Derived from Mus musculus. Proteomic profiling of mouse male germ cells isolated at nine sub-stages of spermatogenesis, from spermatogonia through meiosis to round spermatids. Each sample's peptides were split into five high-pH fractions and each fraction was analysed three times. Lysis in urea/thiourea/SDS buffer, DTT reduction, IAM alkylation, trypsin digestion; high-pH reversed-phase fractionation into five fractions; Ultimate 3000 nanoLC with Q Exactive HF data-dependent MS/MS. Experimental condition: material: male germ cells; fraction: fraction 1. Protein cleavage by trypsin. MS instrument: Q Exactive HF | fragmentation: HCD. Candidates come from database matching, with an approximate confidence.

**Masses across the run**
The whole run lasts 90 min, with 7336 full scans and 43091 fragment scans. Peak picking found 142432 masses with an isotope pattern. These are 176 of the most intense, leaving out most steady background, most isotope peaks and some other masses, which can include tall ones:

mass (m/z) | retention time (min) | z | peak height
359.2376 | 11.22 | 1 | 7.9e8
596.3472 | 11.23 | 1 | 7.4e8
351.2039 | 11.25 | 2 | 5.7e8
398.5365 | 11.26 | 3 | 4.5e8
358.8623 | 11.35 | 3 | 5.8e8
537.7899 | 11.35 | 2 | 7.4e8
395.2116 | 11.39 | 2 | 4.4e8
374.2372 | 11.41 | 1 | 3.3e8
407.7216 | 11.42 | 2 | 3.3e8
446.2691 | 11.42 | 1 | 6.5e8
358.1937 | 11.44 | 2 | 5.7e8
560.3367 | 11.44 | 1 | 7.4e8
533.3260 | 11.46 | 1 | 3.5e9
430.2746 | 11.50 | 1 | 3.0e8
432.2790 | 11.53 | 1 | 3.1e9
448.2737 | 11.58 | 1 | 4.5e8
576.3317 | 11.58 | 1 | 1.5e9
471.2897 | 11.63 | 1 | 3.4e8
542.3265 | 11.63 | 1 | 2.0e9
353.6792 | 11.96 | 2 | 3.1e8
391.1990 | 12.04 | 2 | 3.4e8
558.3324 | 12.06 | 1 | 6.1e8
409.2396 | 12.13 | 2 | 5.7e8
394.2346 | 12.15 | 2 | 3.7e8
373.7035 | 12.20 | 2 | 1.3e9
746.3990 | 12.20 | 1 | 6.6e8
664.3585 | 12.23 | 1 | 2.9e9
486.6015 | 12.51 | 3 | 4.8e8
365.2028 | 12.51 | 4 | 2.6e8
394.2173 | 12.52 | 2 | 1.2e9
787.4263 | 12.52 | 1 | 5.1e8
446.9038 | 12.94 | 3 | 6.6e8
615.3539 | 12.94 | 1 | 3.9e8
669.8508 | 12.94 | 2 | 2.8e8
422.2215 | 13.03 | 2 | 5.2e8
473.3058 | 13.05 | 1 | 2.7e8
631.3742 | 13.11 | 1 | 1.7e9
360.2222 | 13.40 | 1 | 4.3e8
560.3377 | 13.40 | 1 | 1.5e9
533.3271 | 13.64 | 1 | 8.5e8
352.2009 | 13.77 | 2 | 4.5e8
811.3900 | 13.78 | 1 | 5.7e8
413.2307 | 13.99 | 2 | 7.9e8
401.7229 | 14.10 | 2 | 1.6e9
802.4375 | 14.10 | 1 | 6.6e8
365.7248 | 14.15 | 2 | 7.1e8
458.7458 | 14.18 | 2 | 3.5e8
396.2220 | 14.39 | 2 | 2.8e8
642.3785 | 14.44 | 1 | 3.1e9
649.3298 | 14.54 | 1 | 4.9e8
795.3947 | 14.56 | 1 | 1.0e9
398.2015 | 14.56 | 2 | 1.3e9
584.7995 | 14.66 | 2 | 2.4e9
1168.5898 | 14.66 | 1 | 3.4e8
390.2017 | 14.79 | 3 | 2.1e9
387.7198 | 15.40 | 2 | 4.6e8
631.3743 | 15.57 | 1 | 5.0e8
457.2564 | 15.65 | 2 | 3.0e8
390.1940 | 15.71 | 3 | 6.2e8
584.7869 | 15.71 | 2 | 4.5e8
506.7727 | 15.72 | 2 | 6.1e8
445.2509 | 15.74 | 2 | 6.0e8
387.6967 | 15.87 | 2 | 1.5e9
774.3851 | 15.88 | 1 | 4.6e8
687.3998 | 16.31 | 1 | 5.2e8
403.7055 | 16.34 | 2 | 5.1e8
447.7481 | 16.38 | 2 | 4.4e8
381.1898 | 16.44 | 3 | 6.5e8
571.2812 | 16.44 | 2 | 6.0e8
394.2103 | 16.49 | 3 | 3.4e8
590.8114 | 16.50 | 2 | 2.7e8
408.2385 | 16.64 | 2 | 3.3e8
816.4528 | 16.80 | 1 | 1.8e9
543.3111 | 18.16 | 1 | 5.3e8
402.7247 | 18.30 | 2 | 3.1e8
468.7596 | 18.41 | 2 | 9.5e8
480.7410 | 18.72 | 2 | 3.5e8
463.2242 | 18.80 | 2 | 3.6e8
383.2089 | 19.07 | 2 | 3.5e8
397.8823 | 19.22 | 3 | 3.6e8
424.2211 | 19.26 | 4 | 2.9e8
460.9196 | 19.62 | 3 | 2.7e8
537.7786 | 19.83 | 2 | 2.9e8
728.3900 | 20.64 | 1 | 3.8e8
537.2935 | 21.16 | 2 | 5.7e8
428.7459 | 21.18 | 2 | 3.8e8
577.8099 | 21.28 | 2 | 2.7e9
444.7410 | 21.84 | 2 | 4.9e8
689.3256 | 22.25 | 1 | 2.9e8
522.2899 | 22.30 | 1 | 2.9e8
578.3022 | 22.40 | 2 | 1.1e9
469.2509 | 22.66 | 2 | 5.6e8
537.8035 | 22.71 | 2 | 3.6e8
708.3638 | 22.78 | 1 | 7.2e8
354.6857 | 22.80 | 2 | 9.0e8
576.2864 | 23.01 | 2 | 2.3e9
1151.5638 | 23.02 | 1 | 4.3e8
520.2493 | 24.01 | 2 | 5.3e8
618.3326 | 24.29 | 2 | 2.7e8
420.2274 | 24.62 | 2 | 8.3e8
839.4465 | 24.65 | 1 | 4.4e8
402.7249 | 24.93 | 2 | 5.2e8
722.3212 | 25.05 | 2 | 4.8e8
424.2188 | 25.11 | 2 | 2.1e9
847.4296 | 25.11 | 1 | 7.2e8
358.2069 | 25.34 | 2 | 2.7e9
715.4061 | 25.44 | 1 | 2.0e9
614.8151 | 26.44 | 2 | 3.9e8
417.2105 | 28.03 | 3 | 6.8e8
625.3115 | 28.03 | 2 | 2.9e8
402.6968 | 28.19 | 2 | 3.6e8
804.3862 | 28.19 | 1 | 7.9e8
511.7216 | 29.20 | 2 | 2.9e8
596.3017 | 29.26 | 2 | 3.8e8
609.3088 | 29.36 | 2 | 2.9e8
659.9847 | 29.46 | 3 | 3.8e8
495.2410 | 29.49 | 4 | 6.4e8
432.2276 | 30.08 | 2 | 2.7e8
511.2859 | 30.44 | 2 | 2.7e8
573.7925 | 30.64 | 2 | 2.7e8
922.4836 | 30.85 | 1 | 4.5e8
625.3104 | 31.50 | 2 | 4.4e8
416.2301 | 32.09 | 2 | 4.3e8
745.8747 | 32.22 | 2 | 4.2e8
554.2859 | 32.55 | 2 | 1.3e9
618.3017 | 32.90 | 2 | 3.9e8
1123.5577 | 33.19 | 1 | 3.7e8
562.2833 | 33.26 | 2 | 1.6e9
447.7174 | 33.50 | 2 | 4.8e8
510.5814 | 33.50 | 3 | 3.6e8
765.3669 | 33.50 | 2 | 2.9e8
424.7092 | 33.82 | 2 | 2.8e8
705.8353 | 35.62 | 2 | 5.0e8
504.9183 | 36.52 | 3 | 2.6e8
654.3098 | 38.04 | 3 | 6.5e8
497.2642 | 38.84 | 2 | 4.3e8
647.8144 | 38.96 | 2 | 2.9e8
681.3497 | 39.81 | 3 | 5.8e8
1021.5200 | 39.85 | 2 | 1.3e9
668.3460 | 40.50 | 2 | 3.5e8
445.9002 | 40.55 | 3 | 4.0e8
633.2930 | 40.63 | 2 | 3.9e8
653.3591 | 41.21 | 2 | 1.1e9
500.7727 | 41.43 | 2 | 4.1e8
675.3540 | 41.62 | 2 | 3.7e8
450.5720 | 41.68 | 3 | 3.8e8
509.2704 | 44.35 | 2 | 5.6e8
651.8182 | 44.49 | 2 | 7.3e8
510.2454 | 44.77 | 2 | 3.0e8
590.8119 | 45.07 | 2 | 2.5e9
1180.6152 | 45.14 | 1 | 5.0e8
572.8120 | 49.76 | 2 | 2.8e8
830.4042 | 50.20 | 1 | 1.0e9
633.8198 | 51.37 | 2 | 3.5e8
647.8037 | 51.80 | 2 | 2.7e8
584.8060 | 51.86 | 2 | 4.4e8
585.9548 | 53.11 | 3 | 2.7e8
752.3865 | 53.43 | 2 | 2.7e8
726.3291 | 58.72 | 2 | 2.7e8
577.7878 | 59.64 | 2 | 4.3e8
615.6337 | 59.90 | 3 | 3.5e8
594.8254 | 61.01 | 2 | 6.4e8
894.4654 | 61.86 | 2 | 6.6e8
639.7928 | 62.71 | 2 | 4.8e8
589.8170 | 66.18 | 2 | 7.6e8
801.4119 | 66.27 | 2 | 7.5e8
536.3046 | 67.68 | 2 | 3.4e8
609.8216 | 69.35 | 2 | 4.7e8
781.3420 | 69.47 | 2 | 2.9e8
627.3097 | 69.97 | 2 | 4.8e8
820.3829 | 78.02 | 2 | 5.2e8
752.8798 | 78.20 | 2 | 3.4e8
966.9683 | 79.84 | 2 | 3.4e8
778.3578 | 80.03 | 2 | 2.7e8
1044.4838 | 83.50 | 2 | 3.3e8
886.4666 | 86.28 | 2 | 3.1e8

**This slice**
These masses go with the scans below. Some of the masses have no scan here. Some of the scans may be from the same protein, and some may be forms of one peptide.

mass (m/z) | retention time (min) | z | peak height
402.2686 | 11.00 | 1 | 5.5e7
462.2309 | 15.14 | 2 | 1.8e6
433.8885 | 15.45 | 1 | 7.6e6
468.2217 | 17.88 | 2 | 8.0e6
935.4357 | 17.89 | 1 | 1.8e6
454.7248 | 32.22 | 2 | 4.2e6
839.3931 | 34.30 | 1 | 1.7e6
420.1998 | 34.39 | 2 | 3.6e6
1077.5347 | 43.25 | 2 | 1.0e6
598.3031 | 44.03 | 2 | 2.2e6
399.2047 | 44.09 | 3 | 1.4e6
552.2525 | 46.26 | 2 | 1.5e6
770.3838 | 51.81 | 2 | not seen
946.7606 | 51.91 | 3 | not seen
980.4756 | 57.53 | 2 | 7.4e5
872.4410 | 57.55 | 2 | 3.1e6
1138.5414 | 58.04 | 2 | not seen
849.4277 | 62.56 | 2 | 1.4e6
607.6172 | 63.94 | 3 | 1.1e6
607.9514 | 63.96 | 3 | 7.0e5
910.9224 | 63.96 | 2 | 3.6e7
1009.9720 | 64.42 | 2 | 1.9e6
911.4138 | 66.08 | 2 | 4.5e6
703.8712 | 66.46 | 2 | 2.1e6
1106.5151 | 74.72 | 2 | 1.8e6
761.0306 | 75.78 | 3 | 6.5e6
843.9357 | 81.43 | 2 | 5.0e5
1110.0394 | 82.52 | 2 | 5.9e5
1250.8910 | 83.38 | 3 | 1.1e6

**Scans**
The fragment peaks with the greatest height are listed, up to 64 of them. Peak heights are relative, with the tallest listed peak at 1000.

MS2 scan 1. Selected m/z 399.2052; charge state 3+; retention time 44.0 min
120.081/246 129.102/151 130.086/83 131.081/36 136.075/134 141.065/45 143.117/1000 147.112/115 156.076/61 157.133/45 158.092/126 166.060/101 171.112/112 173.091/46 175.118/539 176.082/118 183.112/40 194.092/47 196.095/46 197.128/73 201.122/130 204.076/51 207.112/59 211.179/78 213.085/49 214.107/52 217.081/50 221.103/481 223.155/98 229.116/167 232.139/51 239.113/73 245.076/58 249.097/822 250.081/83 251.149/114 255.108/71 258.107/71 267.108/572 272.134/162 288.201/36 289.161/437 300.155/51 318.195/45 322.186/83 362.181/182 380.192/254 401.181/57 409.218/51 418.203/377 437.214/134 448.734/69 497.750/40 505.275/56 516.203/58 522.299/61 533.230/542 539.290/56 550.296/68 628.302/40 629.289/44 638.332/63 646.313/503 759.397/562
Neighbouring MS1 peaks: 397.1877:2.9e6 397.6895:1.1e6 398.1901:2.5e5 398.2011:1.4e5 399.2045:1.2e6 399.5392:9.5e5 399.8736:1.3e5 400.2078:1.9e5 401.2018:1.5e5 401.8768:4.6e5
Annotated peaks: 175.118: y_1, 289.161: y_2, 418.203: y_3, 533.230: y_4, 646.313: y_5, 759.397: y_6, 448.734: y_7^2, 171.112: b_2, 300.155: b_3, 437.214: b_4, 550.296: b_5, 158.092: y_1-NH3, 272.134: y_2-NH3, 516.203: y_4-NH3, 628.302: y_5-H2O, 629.289: y_5-NH3, 143.117: a_2, 409.218: a_4, 522.299: a_5, 201.122: int LD-CO, 217.081: int DE-CO, 223.155: int HL-CO, 229.116: int LD, 239.113: int EH-CO, 245.076: int DE, 249.097: int EH-H2O, 251.149: int HL, 267.108: int EH, 362.181: int LEH-H2O, 380.192: int LEH
Peptide call: GLEHLLDENR
Confidence in the match: confident, 99%
From: Cullin-4A (Cul4a, Q3TCH7)

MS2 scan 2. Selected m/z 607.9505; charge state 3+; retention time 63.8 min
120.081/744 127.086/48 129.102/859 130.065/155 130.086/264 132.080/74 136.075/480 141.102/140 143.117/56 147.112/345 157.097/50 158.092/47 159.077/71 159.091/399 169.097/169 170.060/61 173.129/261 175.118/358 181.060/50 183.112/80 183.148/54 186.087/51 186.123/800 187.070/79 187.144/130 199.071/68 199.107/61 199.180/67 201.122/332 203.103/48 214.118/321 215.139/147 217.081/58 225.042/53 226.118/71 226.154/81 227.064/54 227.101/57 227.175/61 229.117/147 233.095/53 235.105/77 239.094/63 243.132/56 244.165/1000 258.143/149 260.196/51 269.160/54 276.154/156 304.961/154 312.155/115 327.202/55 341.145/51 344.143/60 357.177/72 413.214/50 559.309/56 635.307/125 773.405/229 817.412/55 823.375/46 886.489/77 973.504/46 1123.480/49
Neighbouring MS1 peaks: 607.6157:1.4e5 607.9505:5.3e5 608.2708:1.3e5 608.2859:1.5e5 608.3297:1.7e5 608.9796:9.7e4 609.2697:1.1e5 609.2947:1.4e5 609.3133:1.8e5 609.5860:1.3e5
Annotated peaks: 147.112: y_1, 244.165: y_2, 635.307: y_5, 823.375: y_7, 1123.480: y_10, 214.118: b_2, 327.202: b_3, 129.102: y_1-H2O, 130.086: y_1-NH3, 226.154: y_2-H2O, 186.123: a_2, 158.092: int AN-CO, 159.077: int DA-CO, 186.087: int AN, 187.070: int DA, 120.081: immonium F, 159.091: immonium W
Peptide call: NVLGWQDANSTEFDPK picked at isotope +1
Confidence in the match: probable, 90%
From: CTP synthase 1 (Ctps1, P70698)

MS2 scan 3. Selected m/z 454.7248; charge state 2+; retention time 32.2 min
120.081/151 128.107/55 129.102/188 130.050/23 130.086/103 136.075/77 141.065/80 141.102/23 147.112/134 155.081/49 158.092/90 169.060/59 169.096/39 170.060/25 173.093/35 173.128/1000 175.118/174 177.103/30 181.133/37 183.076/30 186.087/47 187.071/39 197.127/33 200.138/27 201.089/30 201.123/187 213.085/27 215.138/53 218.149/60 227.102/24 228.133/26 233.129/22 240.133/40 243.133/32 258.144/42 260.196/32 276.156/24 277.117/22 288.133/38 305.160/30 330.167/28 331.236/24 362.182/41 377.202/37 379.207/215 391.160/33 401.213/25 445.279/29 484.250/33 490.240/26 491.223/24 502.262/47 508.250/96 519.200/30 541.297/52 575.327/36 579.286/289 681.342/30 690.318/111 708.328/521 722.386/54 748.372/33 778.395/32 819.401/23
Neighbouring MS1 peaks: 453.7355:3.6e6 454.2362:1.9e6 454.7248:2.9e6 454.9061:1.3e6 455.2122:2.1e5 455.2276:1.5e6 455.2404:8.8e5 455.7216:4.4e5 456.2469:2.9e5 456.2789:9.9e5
Annotated peaks: 175.118: y_1, 379.207: y_3, 508.250: y_4, 579.286: y_5, 708.328: y_6, 201.123: b_2, 330.167: b_3, 158.092: y_1-NH3, 305.160: y_2-NH3, 362.182: y_3-NH3, 490.240: y_4-H2O, 491.223: y_4-NH3, 690.318: y_6-H2O, 173.128: a_2, 169.060: int EG-H2O, 187.071: int EG, 215.138: int LE-CO, 243.133: int LE, 120.081: immonium F
Peptide call: SLEAEGFR
Confidence in the match: confident, 99%
From: Cysteine desulfurase (Nfs1, Q9Z1J3)

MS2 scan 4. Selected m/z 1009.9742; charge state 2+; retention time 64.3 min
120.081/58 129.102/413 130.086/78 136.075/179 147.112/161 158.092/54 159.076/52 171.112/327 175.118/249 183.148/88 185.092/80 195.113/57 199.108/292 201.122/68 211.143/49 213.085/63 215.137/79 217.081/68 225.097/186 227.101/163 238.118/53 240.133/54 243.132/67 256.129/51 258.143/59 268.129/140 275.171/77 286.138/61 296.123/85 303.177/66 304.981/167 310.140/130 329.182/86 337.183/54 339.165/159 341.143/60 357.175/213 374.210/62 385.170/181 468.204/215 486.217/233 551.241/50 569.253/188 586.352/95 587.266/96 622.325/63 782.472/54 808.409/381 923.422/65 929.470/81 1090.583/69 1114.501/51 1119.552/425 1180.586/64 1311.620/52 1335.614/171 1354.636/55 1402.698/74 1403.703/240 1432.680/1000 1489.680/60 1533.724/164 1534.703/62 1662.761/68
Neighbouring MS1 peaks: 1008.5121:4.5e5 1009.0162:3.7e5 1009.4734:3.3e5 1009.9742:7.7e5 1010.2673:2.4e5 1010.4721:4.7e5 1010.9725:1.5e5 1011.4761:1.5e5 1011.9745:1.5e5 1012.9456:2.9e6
Annotated peaks: 175.118: y_1, 303.177: y_2, 374.210: y_3, 622.325: y_5, 808.409: y_6, 923.422: y_7, 1119.552: y_9, 1335.614: y_11, 1432.680: y_12, 1533.724: y_13, 1662.761: y_14, 199.108: b_2, 286.138: b_3, 357.175: b_4, 486.217: b_5, 587.266: b_6, 158.092: y_1-NH3, 268.129: b_3-H2O, 339.165: b_4-H2O, 468.204: b_5-H2O, 569.253: b_6-H2O, 171.112: a_2, 258.143: a_3, 329.182: a_4, 159.076: int SA, 185.092: int PS, 217.081: int SE, 227.101: int EP, 238.118: int PSA-H2O, 256.129: int PSA, 385.170: int PSAE, 120.081: immonium F
Peptide call: TPSAETPSEPVDWTFAQR
Confidence in the match: confident, 99%
From: Kinesin-like protein KIF1B (Kif1b, Q60575)

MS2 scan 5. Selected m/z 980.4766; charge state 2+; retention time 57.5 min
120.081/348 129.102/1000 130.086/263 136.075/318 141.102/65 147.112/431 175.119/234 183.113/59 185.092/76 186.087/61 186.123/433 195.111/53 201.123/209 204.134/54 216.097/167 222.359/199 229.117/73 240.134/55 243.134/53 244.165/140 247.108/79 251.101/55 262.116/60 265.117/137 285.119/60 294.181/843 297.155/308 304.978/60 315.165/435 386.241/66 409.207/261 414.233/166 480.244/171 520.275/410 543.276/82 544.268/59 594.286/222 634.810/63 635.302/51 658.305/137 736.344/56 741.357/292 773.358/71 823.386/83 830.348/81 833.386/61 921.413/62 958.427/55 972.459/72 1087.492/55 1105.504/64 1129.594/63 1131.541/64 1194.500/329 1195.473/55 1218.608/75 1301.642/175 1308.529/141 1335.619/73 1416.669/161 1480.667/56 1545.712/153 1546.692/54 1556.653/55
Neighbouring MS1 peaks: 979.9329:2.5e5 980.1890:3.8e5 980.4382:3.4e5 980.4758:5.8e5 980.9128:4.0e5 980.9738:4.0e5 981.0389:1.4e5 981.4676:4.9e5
Annotated peaks: 147.112: y_1, 294.181: y_2, 409.207: y_3, 480.244: y_4, 594.286: y_5, 741.357: y_6, 1129.594: y_9, 1301.642: y_11, 1416.669: y_12, 1545.712: y_13, 773.358: y_13^2, 186.123: b_2, 315.165: b_3, 414.233: b_4, 543.276: b_5, 658.305: b_6, 830.348: b_8, 1105.504: b_10, 1218.608: b_11, 833.386: b_15^2, 129.102: y_1-H2O, 130.086: y_1-NH3, 297.155: b_3-H2O, 1087.492: b_10-H2O, 386.241: a_4, 186.087: int NA, 201.123: int EV-CO, 229.117: int EV, 262.116: int FN, 120.081: immonium F
Peptide call: GKEVEDGDKFIFNADFK picked at isotope +1
Confidence in the match: confident, 99%
From: Cullin-4A (Cul4a, Q3TCH7)

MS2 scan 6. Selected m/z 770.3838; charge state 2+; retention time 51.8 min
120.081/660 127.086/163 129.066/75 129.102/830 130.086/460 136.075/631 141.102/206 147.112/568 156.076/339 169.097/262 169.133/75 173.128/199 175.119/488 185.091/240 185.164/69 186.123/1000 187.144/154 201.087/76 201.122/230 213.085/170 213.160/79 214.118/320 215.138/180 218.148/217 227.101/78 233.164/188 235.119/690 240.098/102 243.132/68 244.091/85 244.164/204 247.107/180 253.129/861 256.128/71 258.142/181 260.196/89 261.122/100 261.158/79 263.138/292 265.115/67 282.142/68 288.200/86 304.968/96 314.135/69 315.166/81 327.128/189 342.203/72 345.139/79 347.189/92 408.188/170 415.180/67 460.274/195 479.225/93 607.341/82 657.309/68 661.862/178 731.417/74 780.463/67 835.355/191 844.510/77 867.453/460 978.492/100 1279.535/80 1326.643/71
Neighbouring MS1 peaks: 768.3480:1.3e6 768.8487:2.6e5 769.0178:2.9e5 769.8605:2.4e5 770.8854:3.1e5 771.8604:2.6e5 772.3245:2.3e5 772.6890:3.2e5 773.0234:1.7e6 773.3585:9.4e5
Annotated peaks: 147.112: y_1, 218.148: y_2, 347.189: y_3, 460.274: y_4, 607.341: y_5, 867.453: y_7, 1326.643: y_11, 214.118: b_2, 315.166: b_3, 129.102: y_1-H2O, 130.086: y_1-NH3, 201.122: y_2-NH3, 978.492: y_8-NH3, 186.123: a_2, 408.188: int PYF, 120.081: immonium F, 136.075: immonium Y
Peptide call: NVTTEQPYFIEAK
Confidence in the match: confident, 99%
From: Tetratricopeptide repeat protein 21B (Ttc21b, Q0HA38)

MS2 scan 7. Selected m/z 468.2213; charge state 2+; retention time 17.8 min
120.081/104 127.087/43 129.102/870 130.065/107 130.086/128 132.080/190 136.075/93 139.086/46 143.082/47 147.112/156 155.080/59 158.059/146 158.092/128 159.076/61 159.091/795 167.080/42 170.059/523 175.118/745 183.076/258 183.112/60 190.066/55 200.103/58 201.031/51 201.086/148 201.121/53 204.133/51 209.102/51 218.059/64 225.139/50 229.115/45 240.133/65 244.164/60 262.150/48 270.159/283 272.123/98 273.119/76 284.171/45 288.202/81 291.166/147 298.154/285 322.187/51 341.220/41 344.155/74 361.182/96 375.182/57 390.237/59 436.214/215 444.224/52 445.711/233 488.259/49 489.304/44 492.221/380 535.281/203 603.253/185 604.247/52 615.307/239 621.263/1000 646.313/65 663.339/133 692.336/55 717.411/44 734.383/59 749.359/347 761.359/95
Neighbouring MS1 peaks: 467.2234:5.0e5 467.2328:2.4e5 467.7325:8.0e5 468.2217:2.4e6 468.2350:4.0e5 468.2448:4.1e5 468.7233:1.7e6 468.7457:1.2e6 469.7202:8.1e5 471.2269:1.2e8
Annotated peaks: 175.118: y_1, 361.182: y_3, 492.221: y_4, 621.263: y_5, 749.359: y_6, 375.182: y_6^2, 444.224: b_3, 158.092: y_1-NH3, 273.119: y_2-NH3, 344.155: y_3-NH3, 603.253: y_5-H2O, 298.154: b_2-NH3, 159.091: immonium W
Peptide call: WKEMADR
Confidence in the match: confident, 99%
From: CTP synthase 1 (Ctps1, P70698)

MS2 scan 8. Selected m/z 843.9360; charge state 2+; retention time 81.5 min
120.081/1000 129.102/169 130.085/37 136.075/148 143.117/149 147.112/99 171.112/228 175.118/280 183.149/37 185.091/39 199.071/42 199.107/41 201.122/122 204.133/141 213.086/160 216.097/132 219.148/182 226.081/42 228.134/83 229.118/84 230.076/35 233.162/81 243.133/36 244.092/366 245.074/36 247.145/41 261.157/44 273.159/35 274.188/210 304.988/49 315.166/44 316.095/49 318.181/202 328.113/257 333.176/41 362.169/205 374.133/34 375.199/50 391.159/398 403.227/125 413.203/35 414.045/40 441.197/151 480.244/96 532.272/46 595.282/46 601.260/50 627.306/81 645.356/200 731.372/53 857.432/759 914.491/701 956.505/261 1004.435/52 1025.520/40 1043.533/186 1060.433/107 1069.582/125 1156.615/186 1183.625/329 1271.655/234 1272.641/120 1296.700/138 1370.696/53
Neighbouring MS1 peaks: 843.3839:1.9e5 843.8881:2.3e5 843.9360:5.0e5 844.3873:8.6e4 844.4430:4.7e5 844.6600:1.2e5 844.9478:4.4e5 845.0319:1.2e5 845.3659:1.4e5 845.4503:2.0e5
Annotated peaks: 175.118: y_1, 274.188: y_2, 403.227: y_3, 532.272: y_4, 645.356: y_5, 857.432: y_7, 956.505: y_8, 1069.582: y_9, 1183.625: y_10, 1296.700: y_11, 244.092: b_2, 391.159: b_3, 731.372: b_6, 226.081: b_2-H2O, 374.133: b_3-NH3, 601.260: b_5-NH3, 216.097: a_2, 185.091: int PD-CO, 201.122: int DI-CO, 213.086: int PD, 228.134: int LN, 229.118: int DI, 233.162: int FL-CO, 243.133: int IE, 261.157: int FL, 375.199: int FLN, 120.081: immonium F
Peptide call: NEFLNLVPDIEEVR
Confidence in the match: confident, 99%
From: Kinesin-like protein KIF1B (Kif1b, Q60575)

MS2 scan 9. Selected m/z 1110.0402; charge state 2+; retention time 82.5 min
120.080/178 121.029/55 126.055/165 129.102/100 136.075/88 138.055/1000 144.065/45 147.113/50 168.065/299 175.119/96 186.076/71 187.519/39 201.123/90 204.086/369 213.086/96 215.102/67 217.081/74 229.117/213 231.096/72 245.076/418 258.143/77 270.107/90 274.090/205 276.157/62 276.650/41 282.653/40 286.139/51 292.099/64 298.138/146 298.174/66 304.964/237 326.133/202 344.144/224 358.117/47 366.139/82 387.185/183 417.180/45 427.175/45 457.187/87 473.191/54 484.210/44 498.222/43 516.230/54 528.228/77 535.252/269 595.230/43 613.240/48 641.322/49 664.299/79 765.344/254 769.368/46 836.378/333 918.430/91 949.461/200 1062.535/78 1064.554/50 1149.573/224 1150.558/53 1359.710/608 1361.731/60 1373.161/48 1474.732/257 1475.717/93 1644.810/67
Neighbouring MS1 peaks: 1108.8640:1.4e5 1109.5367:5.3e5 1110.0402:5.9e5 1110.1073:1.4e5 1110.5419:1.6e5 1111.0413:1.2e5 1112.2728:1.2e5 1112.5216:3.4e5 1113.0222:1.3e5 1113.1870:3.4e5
Annotated peaks: 147.113: y_1, 276.157: y_2, 535.252: y_4, 664.299: y_5, 765.344: y_6, 836.378: y_7, 949.461: y_8, 1062.535: y_9, 1149.573: y_10, 1359.710: y_12, 1474.732: y_13, 245.076: b_2, 344.144: b_3, 473.191: b_4, 129.102: y_1-H2O, 258.143: y_2-H2O, 326.133: b_3-H2O, 613.240: b_6-H2O, 217.081: a_2, 286.139: int GLD, 298.174: int PLS, 387.185: int VETG
Peptide call: EDVETGLDPLSLLATEC(cam)VEK picked at isotope +1
Confidence in the match: confident, 99%
From: DENN domain-containing protein 4C (Dennd4c, A6H8H2)

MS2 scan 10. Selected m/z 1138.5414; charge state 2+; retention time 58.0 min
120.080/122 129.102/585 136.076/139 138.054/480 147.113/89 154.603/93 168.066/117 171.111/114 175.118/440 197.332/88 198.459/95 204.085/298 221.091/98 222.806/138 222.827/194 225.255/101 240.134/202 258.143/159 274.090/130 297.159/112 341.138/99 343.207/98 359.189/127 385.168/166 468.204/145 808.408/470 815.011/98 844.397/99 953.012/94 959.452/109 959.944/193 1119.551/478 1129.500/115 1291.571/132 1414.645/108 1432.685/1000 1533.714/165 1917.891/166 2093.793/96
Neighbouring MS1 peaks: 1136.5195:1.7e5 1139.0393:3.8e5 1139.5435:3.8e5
Compared with scan 4, this peptide measures about 257.13 Da heavier. Shared peaks include scan 4's y_1, y_6, y_9, y_12 and y_13. Shifted by that mass: that scan's b_6 to 844.397 (b_8 here).
Annotated peaks: 175.118: y_1, 808.408: y_6, 1119.551: y_9, 1432.685: y_12, 1533.714: y_13, 1917.891: y_17, 959.452: y_17^2, 258.143: b_2, 359.189: b_3, 844.397: b_8, 240.134: b_2-H2O, 385.168: int PSAE, 120.080: immonium F
Peptide call: EKTPSAETPSEPVDWTFAQR
Confidence in the match: probable, 90%
From: Kinesin-like protein KIF1B (Kif1b, Q60575)

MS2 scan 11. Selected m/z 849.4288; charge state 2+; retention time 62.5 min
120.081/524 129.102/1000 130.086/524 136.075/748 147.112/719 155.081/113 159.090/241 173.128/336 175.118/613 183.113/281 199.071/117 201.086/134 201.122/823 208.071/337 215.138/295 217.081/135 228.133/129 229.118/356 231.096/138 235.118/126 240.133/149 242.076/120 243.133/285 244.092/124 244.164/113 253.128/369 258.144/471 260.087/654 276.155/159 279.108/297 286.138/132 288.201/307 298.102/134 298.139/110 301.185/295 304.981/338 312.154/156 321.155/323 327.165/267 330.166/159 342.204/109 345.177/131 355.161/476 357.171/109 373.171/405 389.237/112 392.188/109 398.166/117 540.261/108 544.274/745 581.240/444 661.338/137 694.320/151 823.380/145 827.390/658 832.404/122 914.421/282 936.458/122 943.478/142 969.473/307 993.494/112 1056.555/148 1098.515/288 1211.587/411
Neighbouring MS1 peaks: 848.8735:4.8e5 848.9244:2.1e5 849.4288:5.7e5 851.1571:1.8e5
Annotated peaks: 147.112: y_1, 276.155: y_2, 389.237: y_3, 832.404: y_6, 969.473: y_7, 1098.515: y_8, 1211.587: y_9, 260.087: b_3, 373.171: b_4, 993.494: b_9, 129.102: y_1-H2O, 130.086: y_1-NH3, 258.144: y_2-H2O, 242.076: b_3-H2O, 355.161: b_4-H2O, 345.177: a_4, 581.240: int EHQW, 159.090: immonium W
Peptide call: GDSLILEHQWELEK picked at isotope +1
Confidence in the match: confident, 99%
From: Kinesin-like protein KIF1B (Kif1b, Q60575)

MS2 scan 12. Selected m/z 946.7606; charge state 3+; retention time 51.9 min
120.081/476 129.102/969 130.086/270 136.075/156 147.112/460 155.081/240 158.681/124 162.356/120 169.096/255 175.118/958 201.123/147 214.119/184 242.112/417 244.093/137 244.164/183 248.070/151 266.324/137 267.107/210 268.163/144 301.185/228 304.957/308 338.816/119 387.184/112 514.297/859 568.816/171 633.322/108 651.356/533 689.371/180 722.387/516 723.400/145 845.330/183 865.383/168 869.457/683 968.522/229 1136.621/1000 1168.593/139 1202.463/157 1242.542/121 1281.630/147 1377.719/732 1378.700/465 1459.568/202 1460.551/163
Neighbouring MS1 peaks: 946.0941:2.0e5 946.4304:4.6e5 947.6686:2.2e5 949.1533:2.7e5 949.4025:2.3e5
Annotated peaks: 175.118: y_1, 514.297: y_4, 651.356: y_5, 722.387: y_6, 869.457: y_7, 968.522: y_8, 1136.621: y_10, 568.816: y_10^2, 1377.719: y_13, 689.371: y_13^2, 248.070: b_2, 845.330: b_7, 1202.463: b_11, 1459.568: b_13, 155.081: int PG, 169.096: int PA, 242.112: int PGS, 244.093: int GEG, 268.163: int PAV, 120.081: immonium F
Peptide call: SC(cam)SMELHGEGNQEPGSPAVFAHPLER picked at isotope +2
Confidence in the match: probable, 90%
From: DENN domain-containing protein 4C (Dennd4c, A6H8H2)

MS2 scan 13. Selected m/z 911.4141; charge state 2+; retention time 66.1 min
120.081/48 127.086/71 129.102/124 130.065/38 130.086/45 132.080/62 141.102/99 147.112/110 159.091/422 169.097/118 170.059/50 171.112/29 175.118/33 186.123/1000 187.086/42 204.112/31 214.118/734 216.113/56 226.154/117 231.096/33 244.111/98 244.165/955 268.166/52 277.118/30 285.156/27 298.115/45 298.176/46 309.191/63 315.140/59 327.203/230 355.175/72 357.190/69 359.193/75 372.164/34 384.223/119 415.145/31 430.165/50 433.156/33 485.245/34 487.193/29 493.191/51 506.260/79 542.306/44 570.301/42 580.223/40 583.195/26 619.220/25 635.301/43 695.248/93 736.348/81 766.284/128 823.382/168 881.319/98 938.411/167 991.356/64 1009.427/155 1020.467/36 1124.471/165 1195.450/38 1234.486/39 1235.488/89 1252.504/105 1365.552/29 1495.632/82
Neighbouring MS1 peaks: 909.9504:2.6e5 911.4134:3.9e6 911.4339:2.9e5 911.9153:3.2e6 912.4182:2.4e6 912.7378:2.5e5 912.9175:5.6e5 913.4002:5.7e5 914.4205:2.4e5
Annotated peaks: 147.112: y_1, 244.165: y_2, 359.193: y_3, 506.260: y_4, 635.301: y_5, 736.348: y_6, 823.382: y_7, 938.411: y_8, 1124.471: y_10, 1495.632: y_13, 214.118: b_2, 327.203: b_3, 384.223: b_4, 570.301: b_5, 129.102: y_1-H2O, 130.086: y_1-NH3, 226.154: y_2-H2O, 309.191: b_3-H2O, 186.123: a_2, 542.306: a_5, 171.112: int LG, 231.096: int TE, 277.118: int EF, 357.190: int LGW, 372.164: int GWQ, 433.156: int N(deam)STE, 487.193: int GWQD, 493.191: int TEFD, 120.081: immonium F, 159.091: immonium W
Peptide call: NVLGWQDAN(deam)STEFDPK
Confidence in the match: confident, 99%
From: CTP synthase 1 (Ctps1, P70698)

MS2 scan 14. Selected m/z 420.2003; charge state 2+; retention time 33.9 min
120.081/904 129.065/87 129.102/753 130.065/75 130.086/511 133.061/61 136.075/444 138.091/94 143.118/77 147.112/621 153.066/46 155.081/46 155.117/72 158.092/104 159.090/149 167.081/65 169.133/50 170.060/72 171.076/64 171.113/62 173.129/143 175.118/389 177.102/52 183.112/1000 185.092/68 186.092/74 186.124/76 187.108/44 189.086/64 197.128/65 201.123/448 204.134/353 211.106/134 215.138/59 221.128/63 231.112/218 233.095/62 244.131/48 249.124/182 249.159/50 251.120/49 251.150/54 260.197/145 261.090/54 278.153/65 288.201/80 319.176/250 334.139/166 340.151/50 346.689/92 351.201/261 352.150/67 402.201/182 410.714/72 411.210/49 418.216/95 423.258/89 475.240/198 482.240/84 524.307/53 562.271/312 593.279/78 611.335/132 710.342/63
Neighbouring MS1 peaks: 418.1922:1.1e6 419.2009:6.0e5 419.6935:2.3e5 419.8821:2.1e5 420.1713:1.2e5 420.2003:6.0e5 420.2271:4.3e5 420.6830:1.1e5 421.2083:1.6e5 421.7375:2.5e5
Annotated peaks: 147.112: y_1, 204.134: y_2, 351.201: y_3, 482.240: y_4, 129.102: y_1-H2O, 130.086: y_1-NH3, 186.124: y_2-H2O, 187.108: y_2-NH3, 593.279: y_5-H2O, 211.106: b_2-H2O, 340.151: b_3-H2O, 201.123: a_2, 120.081: immonium F
Peptide call: EVEMFGK
Confidence in the match: confident, 99%
From: Inactive tyrosine-protein kinase 7 (Ptk7, Q8BKG3)

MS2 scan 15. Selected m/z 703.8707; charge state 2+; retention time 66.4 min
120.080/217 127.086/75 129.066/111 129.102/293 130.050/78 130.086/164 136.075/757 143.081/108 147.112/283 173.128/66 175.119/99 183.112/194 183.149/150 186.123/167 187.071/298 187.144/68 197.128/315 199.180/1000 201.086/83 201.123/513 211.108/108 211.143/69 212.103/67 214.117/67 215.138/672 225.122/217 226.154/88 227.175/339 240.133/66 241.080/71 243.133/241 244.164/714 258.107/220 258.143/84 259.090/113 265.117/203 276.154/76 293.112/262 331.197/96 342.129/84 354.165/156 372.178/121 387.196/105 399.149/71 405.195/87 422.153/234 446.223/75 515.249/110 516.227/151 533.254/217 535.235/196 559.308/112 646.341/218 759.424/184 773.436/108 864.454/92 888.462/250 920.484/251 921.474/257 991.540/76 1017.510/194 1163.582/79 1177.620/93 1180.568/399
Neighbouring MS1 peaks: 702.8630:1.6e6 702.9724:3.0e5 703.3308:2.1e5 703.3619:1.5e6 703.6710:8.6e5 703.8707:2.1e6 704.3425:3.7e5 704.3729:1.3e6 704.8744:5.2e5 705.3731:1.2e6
Annotated peaks: 147.112: y_1, 276.154: y_2, 405.195: y_3, 533.254: y_4, 646.341: y_5, 759.424: y_6, 888.462: y_7, 1017.510: y_8, 1180.568: y_9, 227.175: b_2, 129.102: y_1-H2O, 130.086: y_1-NH3, 258.143: y_2-H2O, 515.249: y_4-H2O, 516.227: y_4-NH3, 199.180: a_2, 354.165: int EEL-H2O, 372.178: int EEL, 422.153: int YEE, 535.235: int IYEE, 136.075: immonium Y
Peptide call: LIYEELIQEEK
Confidence in the match: confident, 99%
From: Coiled-coil domain-containing protein 112 (Ccdc112, A0AUP1)

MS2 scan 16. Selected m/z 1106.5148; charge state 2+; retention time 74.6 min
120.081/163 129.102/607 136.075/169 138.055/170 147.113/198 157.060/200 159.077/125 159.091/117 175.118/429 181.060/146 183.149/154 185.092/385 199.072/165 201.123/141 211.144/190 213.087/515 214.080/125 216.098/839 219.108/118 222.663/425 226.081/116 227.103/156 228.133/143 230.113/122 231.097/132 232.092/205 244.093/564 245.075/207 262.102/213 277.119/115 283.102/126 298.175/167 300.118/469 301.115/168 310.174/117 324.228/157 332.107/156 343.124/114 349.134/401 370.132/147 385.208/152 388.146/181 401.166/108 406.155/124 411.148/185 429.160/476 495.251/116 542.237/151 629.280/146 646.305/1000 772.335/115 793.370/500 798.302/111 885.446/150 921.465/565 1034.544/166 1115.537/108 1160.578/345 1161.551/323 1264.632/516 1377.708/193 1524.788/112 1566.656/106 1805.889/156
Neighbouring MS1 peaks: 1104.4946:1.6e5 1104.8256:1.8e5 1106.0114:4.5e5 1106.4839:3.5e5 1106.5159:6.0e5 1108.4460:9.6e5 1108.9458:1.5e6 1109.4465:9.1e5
Annotated peaks: 262.102: y_2, 349.134: y_3, 646.305: y_6, 793.370: y_7, 921.465: y_8, 1034.544: y_9, 1264.632: y_11, 1805.889: y_16, 232.092: b_3, 406.155: b_5, 244.093: y_2-H2O, 245.075: y_2-NH3, 332.107: y_3-NH3, 629.280: y_6-NH3, 214.080: b_3-H2O, 301.115: b_4-H2O, 388.146: b_5-H2O, 298.175: int PSI, 300.118: int SPD, 385.208: int PSIS, 429.160: int PDSE, 120.081: immonium F
Peptide call: SGSSSPDSEITELKFPSISQD picked at isotope +1
Confidence in the match: confident, 99%
From: CTP synthase 1 (Ctps1, P70698)

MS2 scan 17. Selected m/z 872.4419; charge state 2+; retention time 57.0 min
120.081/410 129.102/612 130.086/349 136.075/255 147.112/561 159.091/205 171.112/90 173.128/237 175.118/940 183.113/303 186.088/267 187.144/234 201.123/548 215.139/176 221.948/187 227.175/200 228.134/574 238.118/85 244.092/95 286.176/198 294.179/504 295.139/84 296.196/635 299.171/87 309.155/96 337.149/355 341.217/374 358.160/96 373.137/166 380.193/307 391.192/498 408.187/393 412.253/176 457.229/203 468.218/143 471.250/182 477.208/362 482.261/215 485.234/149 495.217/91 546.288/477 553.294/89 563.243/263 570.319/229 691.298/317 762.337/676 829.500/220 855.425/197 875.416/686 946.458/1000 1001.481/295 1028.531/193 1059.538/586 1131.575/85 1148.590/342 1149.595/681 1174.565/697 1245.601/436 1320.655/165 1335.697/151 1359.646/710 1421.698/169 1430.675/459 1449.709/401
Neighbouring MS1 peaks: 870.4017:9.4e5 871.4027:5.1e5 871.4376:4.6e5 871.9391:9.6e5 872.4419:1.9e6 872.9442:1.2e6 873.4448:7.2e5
Annotated peaks: 175.118: y_1, 391.192: y_3, 563.243: y_5, 691.298: y_6, 762.337: y_7, 875.416: y_8, 946.458: y_9, 1059.538: y_10, 1174.565: y_11, 1245.601: y_12, 1359.646: y_13, 1430.675: y_14, 201.123: b_2, 570.319: b_6, 183.113: b_2-H2O, 296.196: b_3-H2O, 482.261: b_5-NH3, 553.294: b_6-NH3, 1335.697: b_14-H2O, 173.128: a_2, 186.088: int AN, 187.144: int TI-CO, 215.139: int TI, 286.176: int TIA, 299.171: int IAN
Peptide call: VTIANADLALAQGDTDR
Confidence in the match: confident, 99%
From: Tetratricopeptide repeat protein 21B (Ttc21b, Q0HA38)

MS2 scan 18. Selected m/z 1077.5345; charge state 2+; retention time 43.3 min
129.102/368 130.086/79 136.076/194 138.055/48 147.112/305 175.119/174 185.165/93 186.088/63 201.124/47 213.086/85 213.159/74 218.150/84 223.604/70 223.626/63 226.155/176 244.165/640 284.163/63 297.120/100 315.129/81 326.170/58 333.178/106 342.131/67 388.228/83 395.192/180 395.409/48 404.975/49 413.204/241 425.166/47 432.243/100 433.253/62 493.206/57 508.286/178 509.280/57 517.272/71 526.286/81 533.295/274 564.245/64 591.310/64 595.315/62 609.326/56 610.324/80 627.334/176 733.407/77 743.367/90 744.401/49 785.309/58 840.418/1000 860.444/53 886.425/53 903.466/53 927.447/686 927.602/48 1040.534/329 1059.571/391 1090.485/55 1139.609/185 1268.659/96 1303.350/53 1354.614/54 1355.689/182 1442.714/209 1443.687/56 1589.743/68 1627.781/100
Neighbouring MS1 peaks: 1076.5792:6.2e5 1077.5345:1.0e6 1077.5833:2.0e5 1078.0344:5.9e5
Annotated peaks: 175.119: y_1, 388.228: y_3, 517.272: y_4, 743.367: y_6, 840.418: y_7, 927.447: y_8, 1040.534: y_9, 1139.609: y_10, 1268.659: y_11, 1355.689: y_12, 1442.714: y_13, 1627.781: y_15, 213.159: b_2, 886.425: b_9, 509.280: b_5-H2O, 185.165: a_2, 297.120: int EGQ-H2O, 315.129: int EGQ
Peptide call: IVEGQGQSSEVISPPEEVNR
Confidence in the match: confident, 99%
From: Kinesin-like protein KIF1B (Kif1b, Q60575)

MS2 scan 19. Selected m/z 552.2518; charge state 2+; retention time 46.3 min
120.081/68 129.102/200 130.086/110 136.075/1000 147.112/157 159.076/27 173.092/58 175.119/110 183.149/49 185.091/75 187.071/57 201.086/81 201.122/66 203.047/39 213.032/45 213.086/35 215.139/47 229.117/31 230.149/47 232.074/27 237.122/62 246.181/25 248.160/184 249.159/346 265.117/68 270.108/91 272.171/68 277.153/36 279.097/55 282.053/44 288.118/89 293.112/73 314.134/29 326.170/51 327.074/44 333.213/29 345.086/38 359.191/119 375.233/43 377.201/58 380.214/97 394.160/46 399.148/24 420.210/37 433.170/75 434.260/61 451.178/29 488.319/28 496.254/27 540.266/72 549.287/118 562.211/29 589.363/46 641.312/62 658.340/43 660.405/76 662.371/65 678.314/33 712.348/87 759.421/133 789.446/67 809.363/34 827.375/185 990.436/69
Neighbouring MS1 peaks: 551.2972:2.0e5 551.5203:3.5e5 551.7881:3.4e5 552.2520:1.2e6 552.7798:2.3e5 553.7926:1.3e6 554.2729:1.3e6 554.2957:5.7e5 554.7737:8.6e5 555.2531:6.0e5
Annotated peaks: 147.112: y_1, 246.181: y_2, 333.213: y_3, 434.260: y_4, 549.287: y_5, 662.371: y_6, 759.421: y_7, 380.214: y_7^2, 345.086: b_3, 129.102: y_1-H2O, 130.086: y_1-NH3, 213.032: b_2-H2O, 327.074: b_3-H2O, 203.047: a_2
Peptide call: C(pyrocam)SNPLDTSVK
Confidence in the match: likely, 75%
From: CTP synthase 1 (Ctps1, P70698), if the peptide is right

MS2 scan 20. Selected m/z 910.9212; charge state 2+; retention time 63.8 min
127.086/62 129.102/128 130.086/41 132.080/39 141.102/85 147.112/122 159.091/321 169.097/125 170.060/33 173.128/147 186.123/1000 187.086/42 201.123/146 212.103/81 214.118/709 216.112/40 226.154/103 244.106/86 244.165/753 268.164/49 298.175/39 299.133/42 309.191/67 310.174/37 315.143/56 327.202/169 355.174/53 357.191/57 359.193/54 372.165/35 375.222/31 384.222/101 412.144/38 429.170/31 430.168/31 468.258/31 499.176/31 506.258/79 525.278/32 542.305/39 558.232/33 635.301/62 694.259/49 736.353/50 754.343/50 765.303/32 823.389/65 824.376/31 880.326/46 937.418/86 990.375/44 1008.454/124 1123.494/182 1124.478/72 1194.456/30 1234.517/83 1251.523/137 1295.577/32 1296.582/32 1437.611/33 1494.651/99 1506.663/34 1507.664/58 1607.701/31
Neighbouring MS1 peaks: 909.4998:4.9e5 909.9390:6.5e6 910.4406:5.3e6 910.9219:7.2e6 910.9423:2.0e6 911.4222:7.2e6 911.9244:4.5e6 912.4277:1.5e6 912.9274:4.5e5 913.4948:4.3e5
Against scan 13, this peptide measures about 0.99 Da lighter. The peaks in common include that scan's b_4, y_1, y_2, y_3, y_4, y_5, y_6 and y_7. Shifted by that mass: scan 13's y_8 to 937.418, y_10 to 1123.494, y_13 to 1494.651.
Annotated peaks: 147.112: y_1, 244.165: y_2, 359.193: y_3, 506.258: y_4, 635.301: y_5, 736.353: y_6, 823.389: y_7, 937.418: y_8, 1008.454: y_9, 1123.494: y_10, 1437.611: y_12, 1494.651: y_13, 214.118: b_2, 327.202: b_3, 384.222: b_4, 129.102: y_1-H2O, 130.086: y_1-NH3, 226.154: y_2-H2O, 1234.517: y_11-NH3, 309.191: b_3-H2O, 310.174: b_3-NH3, 186.123: a_2, 216.112: int GW-CO, 244.106: int GW, 315.143: int WQ, 357.191: int LGW, 372.165: int GWQ, 429.170: int QDAN, 430.168: int WQD, 159.091: immonium W
Peptide call: NVLGWQDANSTEFDPK
Confidence in the match: confident, 99%
From: CTP synthase 1 (Ctps1, P70698)

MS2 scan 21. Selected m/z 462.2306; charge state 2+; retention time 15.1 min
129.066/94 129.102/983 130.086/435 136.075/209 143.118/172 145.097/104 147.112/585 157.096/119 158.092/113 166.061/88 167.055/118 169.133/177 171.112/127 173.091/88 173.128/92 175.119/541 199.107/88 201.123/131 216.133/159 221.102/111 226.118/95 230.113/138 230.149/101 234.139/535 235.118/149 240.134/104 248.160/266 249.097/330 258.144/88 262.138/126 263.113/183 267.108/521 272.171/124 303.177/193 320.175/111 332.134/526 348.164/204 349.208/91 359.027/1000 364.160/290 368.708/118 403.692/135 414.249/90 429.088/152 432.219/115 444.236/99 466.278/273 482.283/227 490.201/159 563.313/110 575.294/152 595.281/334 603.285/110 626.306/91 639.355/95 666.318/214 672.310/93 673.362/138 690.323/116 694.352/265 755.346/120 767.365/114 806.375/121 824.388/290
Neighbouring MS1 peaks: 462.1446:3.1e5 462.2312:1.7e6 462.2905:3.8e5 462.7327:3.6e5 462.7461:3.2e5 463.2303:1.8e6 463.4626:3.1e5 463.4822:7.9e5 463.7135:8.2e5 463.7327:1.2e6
Annotated peaks: 175.119: y_1, 303.177: y_2, 432.219: y_3, 595.281: y_4, 666.318: y_5, 767.365: y_6, 824.388: y_7, 157.096: b_2, 258.144: b_3, 158.092: y_1-NH3, 806.375: y_7-H2O, 403.692: y_7-H2O^2, 240.134: b_3-H2O, 129.102: a_2, 230.149: a_3, 230.113: int GTA, 136.075: immonium Y
Peptide call: VGTAYEQR
Confidence in the match: confident, 99%
From: WD repeat-containing protein WRAP73 (Wrap73, Q9JM98)

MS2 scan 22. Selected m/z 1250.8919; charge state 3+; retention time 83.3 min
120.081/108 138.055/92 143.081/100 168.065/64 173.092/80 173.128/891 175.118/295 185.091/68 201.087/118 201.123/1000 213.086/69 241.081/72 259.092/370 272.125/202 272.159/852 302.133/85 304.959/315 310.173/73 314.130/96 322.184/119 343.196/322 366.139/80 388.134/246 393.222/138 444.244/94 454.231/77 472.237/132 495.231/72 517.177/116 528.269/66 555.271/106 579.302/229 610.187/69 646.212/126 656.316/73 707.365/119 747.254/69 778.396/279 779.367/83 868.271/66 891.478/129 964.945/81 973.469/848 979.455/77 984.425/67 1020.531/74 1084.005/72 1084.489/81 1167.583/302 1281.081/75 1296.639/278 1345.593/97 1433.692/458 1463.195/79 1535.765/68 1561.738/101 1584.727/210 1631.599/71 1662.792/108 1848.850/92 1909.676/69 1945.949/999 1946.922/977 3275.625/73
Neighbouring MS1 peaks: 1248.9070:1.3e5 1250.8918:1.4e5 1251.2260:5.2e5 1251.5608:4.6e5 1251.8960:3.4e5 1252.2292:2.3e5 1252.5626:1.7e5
Annotated peaks: 175.118: y_1, 322.184: y_2, 393.222: y_3, 579.302: y_4, 707.365: y_5, 778.396: y_6, 891.478: y_7, 1020.531: y_8, 1167.583: y_9, 1296.639: y_10, 1433.692: y_11, 1561.738: y_12, 1662.792: y_13, 1848.850: y_14, 1945.949: y_15, 973.469: y_15^2, 1281.081: y_20^2, 1345.593: y_21^2, 201.123: b_2, 272.159: b_3, 343.196: b_4, 472.237: b_5, 964.945: y_15-NH3^2, 454.231: b_5-H2O, 555.271: b_6-H2O, 656.316: b_7-H2O, 173.128: a_2, 444.244: a_5, 143.081: int AA, 173.092: int AE-CO, 201.087: int AE, 241.081: int EE-H2O, 259.092: int EE, 272.125: int AAE, 302.133: int AET, 388.134: int EEE, 517.177: int EEEE, 120.081: immonium F
Peptide call: SLAAETTEEEEEEEEVPWTQHEFELAQWAFR
Confidence in the match: confident, 99%
From: Kinesin-like protein KIF1B (Kif1b, Q60575)

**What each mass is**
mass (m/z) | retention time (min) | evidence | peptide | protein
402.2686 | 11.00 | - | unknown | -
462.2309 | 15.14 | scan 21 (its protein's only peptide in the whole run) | VGTAYEQR | Wrap73 (rests on one peptide)
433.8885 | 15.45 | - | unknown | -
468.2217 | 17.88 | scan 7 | WKEMADR | Ctps1
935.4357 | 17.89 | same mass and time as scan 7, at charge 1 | WKEMADR | Ctps1
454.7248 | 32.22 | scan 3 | SLEAEGFR | Nfs1
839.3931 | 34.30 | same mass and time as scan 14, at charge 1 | EVEMFGK | Ptk7
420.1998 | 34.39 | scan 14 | EVEMFGK | Ptk7
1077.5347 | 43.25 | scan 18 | IVEGQGQSSEVISPPEEVNR | Kif1b
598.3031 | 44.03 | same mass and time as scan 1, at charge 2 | GLEHLLDENR | Cul4a
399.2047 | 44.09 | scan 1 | GLEHLLDENR | Cul4a
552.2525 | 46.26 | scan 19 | C(pyrocam)SNPLDTSVK (uncertain) | Ctps1, if the peptide is right
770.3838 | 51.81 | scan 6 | NVTTEQPYFIEAK | Ttc21b
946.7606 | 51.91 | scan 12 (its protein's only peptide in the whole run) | SC(cam)SMELHGEGNQEPGSPAVFAHPLER picked at isotope +2 | Dennd4c (rests on one peptide)
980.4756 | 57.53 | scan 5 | GKEVEDGDKFIFNADFK picked at isotope +1 | Cul4a
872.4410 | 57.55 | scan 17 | VTIANADLALAQGDTDR | Ttc21b
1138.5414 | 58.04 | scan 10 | EKTPSAETPSEPVDWTFAQR | Kif1b
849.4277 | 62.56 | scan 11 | GDSLILEHQWELEK picked at isotope +1 | Kif1b
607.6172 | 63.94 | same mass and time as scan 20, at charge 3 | NVLGWQDANSTEFDPK | Ctps1
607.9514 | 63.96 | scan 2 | NVLGWQDANSTEFDPK picked at isotope +1 | Ctps1
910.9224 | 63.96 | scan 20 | NVLGWQDANSTEFDPK | Ctps1
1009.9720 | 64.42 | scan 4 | TPSAETPSEPVDWTFAQR | Kif1b
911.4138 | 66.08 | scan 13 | NVLGWQDAN(deam)STEFDPK | Ctps1
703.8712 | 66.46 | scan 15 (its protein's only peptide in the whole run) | LIYEELIQEEK | Ccdc112 (rests on one peptide)
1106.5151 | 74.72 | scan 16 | SGSSSPDSEITELKFPSISQD picked at isotope +1 | Ctps1
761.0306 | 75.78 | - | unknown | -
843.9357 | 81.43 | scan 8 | NEFLNLVPDIEEVR | Kif1b
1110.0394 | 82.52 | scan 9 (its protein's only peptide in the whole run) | EDVETGLDPLSLLATEC(cam)VEK picked at isotope +1 | Dennd4c (rests on one peptide)
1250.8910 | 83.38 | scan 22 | SLAAETTEEEEEEEEVPWTQHEFELAQWAFR | Kif1b

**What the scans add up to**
- Scans 1 and 5: 2 peptides of Cullin-4A (Cul4a, Q3TCH7). These scans cover residues 306-315 and 645-661 of its 759 residues.
- Scans 2, 7, 13, 16 and 20: 3 peptides of CTP synthase 1 (Ctps1, P70698). These scans cover residues 285-291, 412-427 and 571-591 of its 591 residues. Scan 19 may belong here too.
- Scans 4, 8, 10, 11, 18 and 22: 6 peptides of Kinesin-like protein KIF1B (Kif1b, Q60575). These scans cover residues 645-664, 722-752, 1063-1082, 1485-1498 and 1684-1697 of its 1816 residues.
- Scans 6 and 17: 2 peptides of Tetratricopeptide repeat protein 21B (Ttc21b, Q0HA38). These scans cover residues 655-671 and 678-690 of its 1315 residues.
- Scans 9 and 12: 2 peptides of DENN domain-containing protein 4C (Dennd4c, A6H8H2). These scans cover residues 1192-1211 and 1246-1271 of its 1906 residues.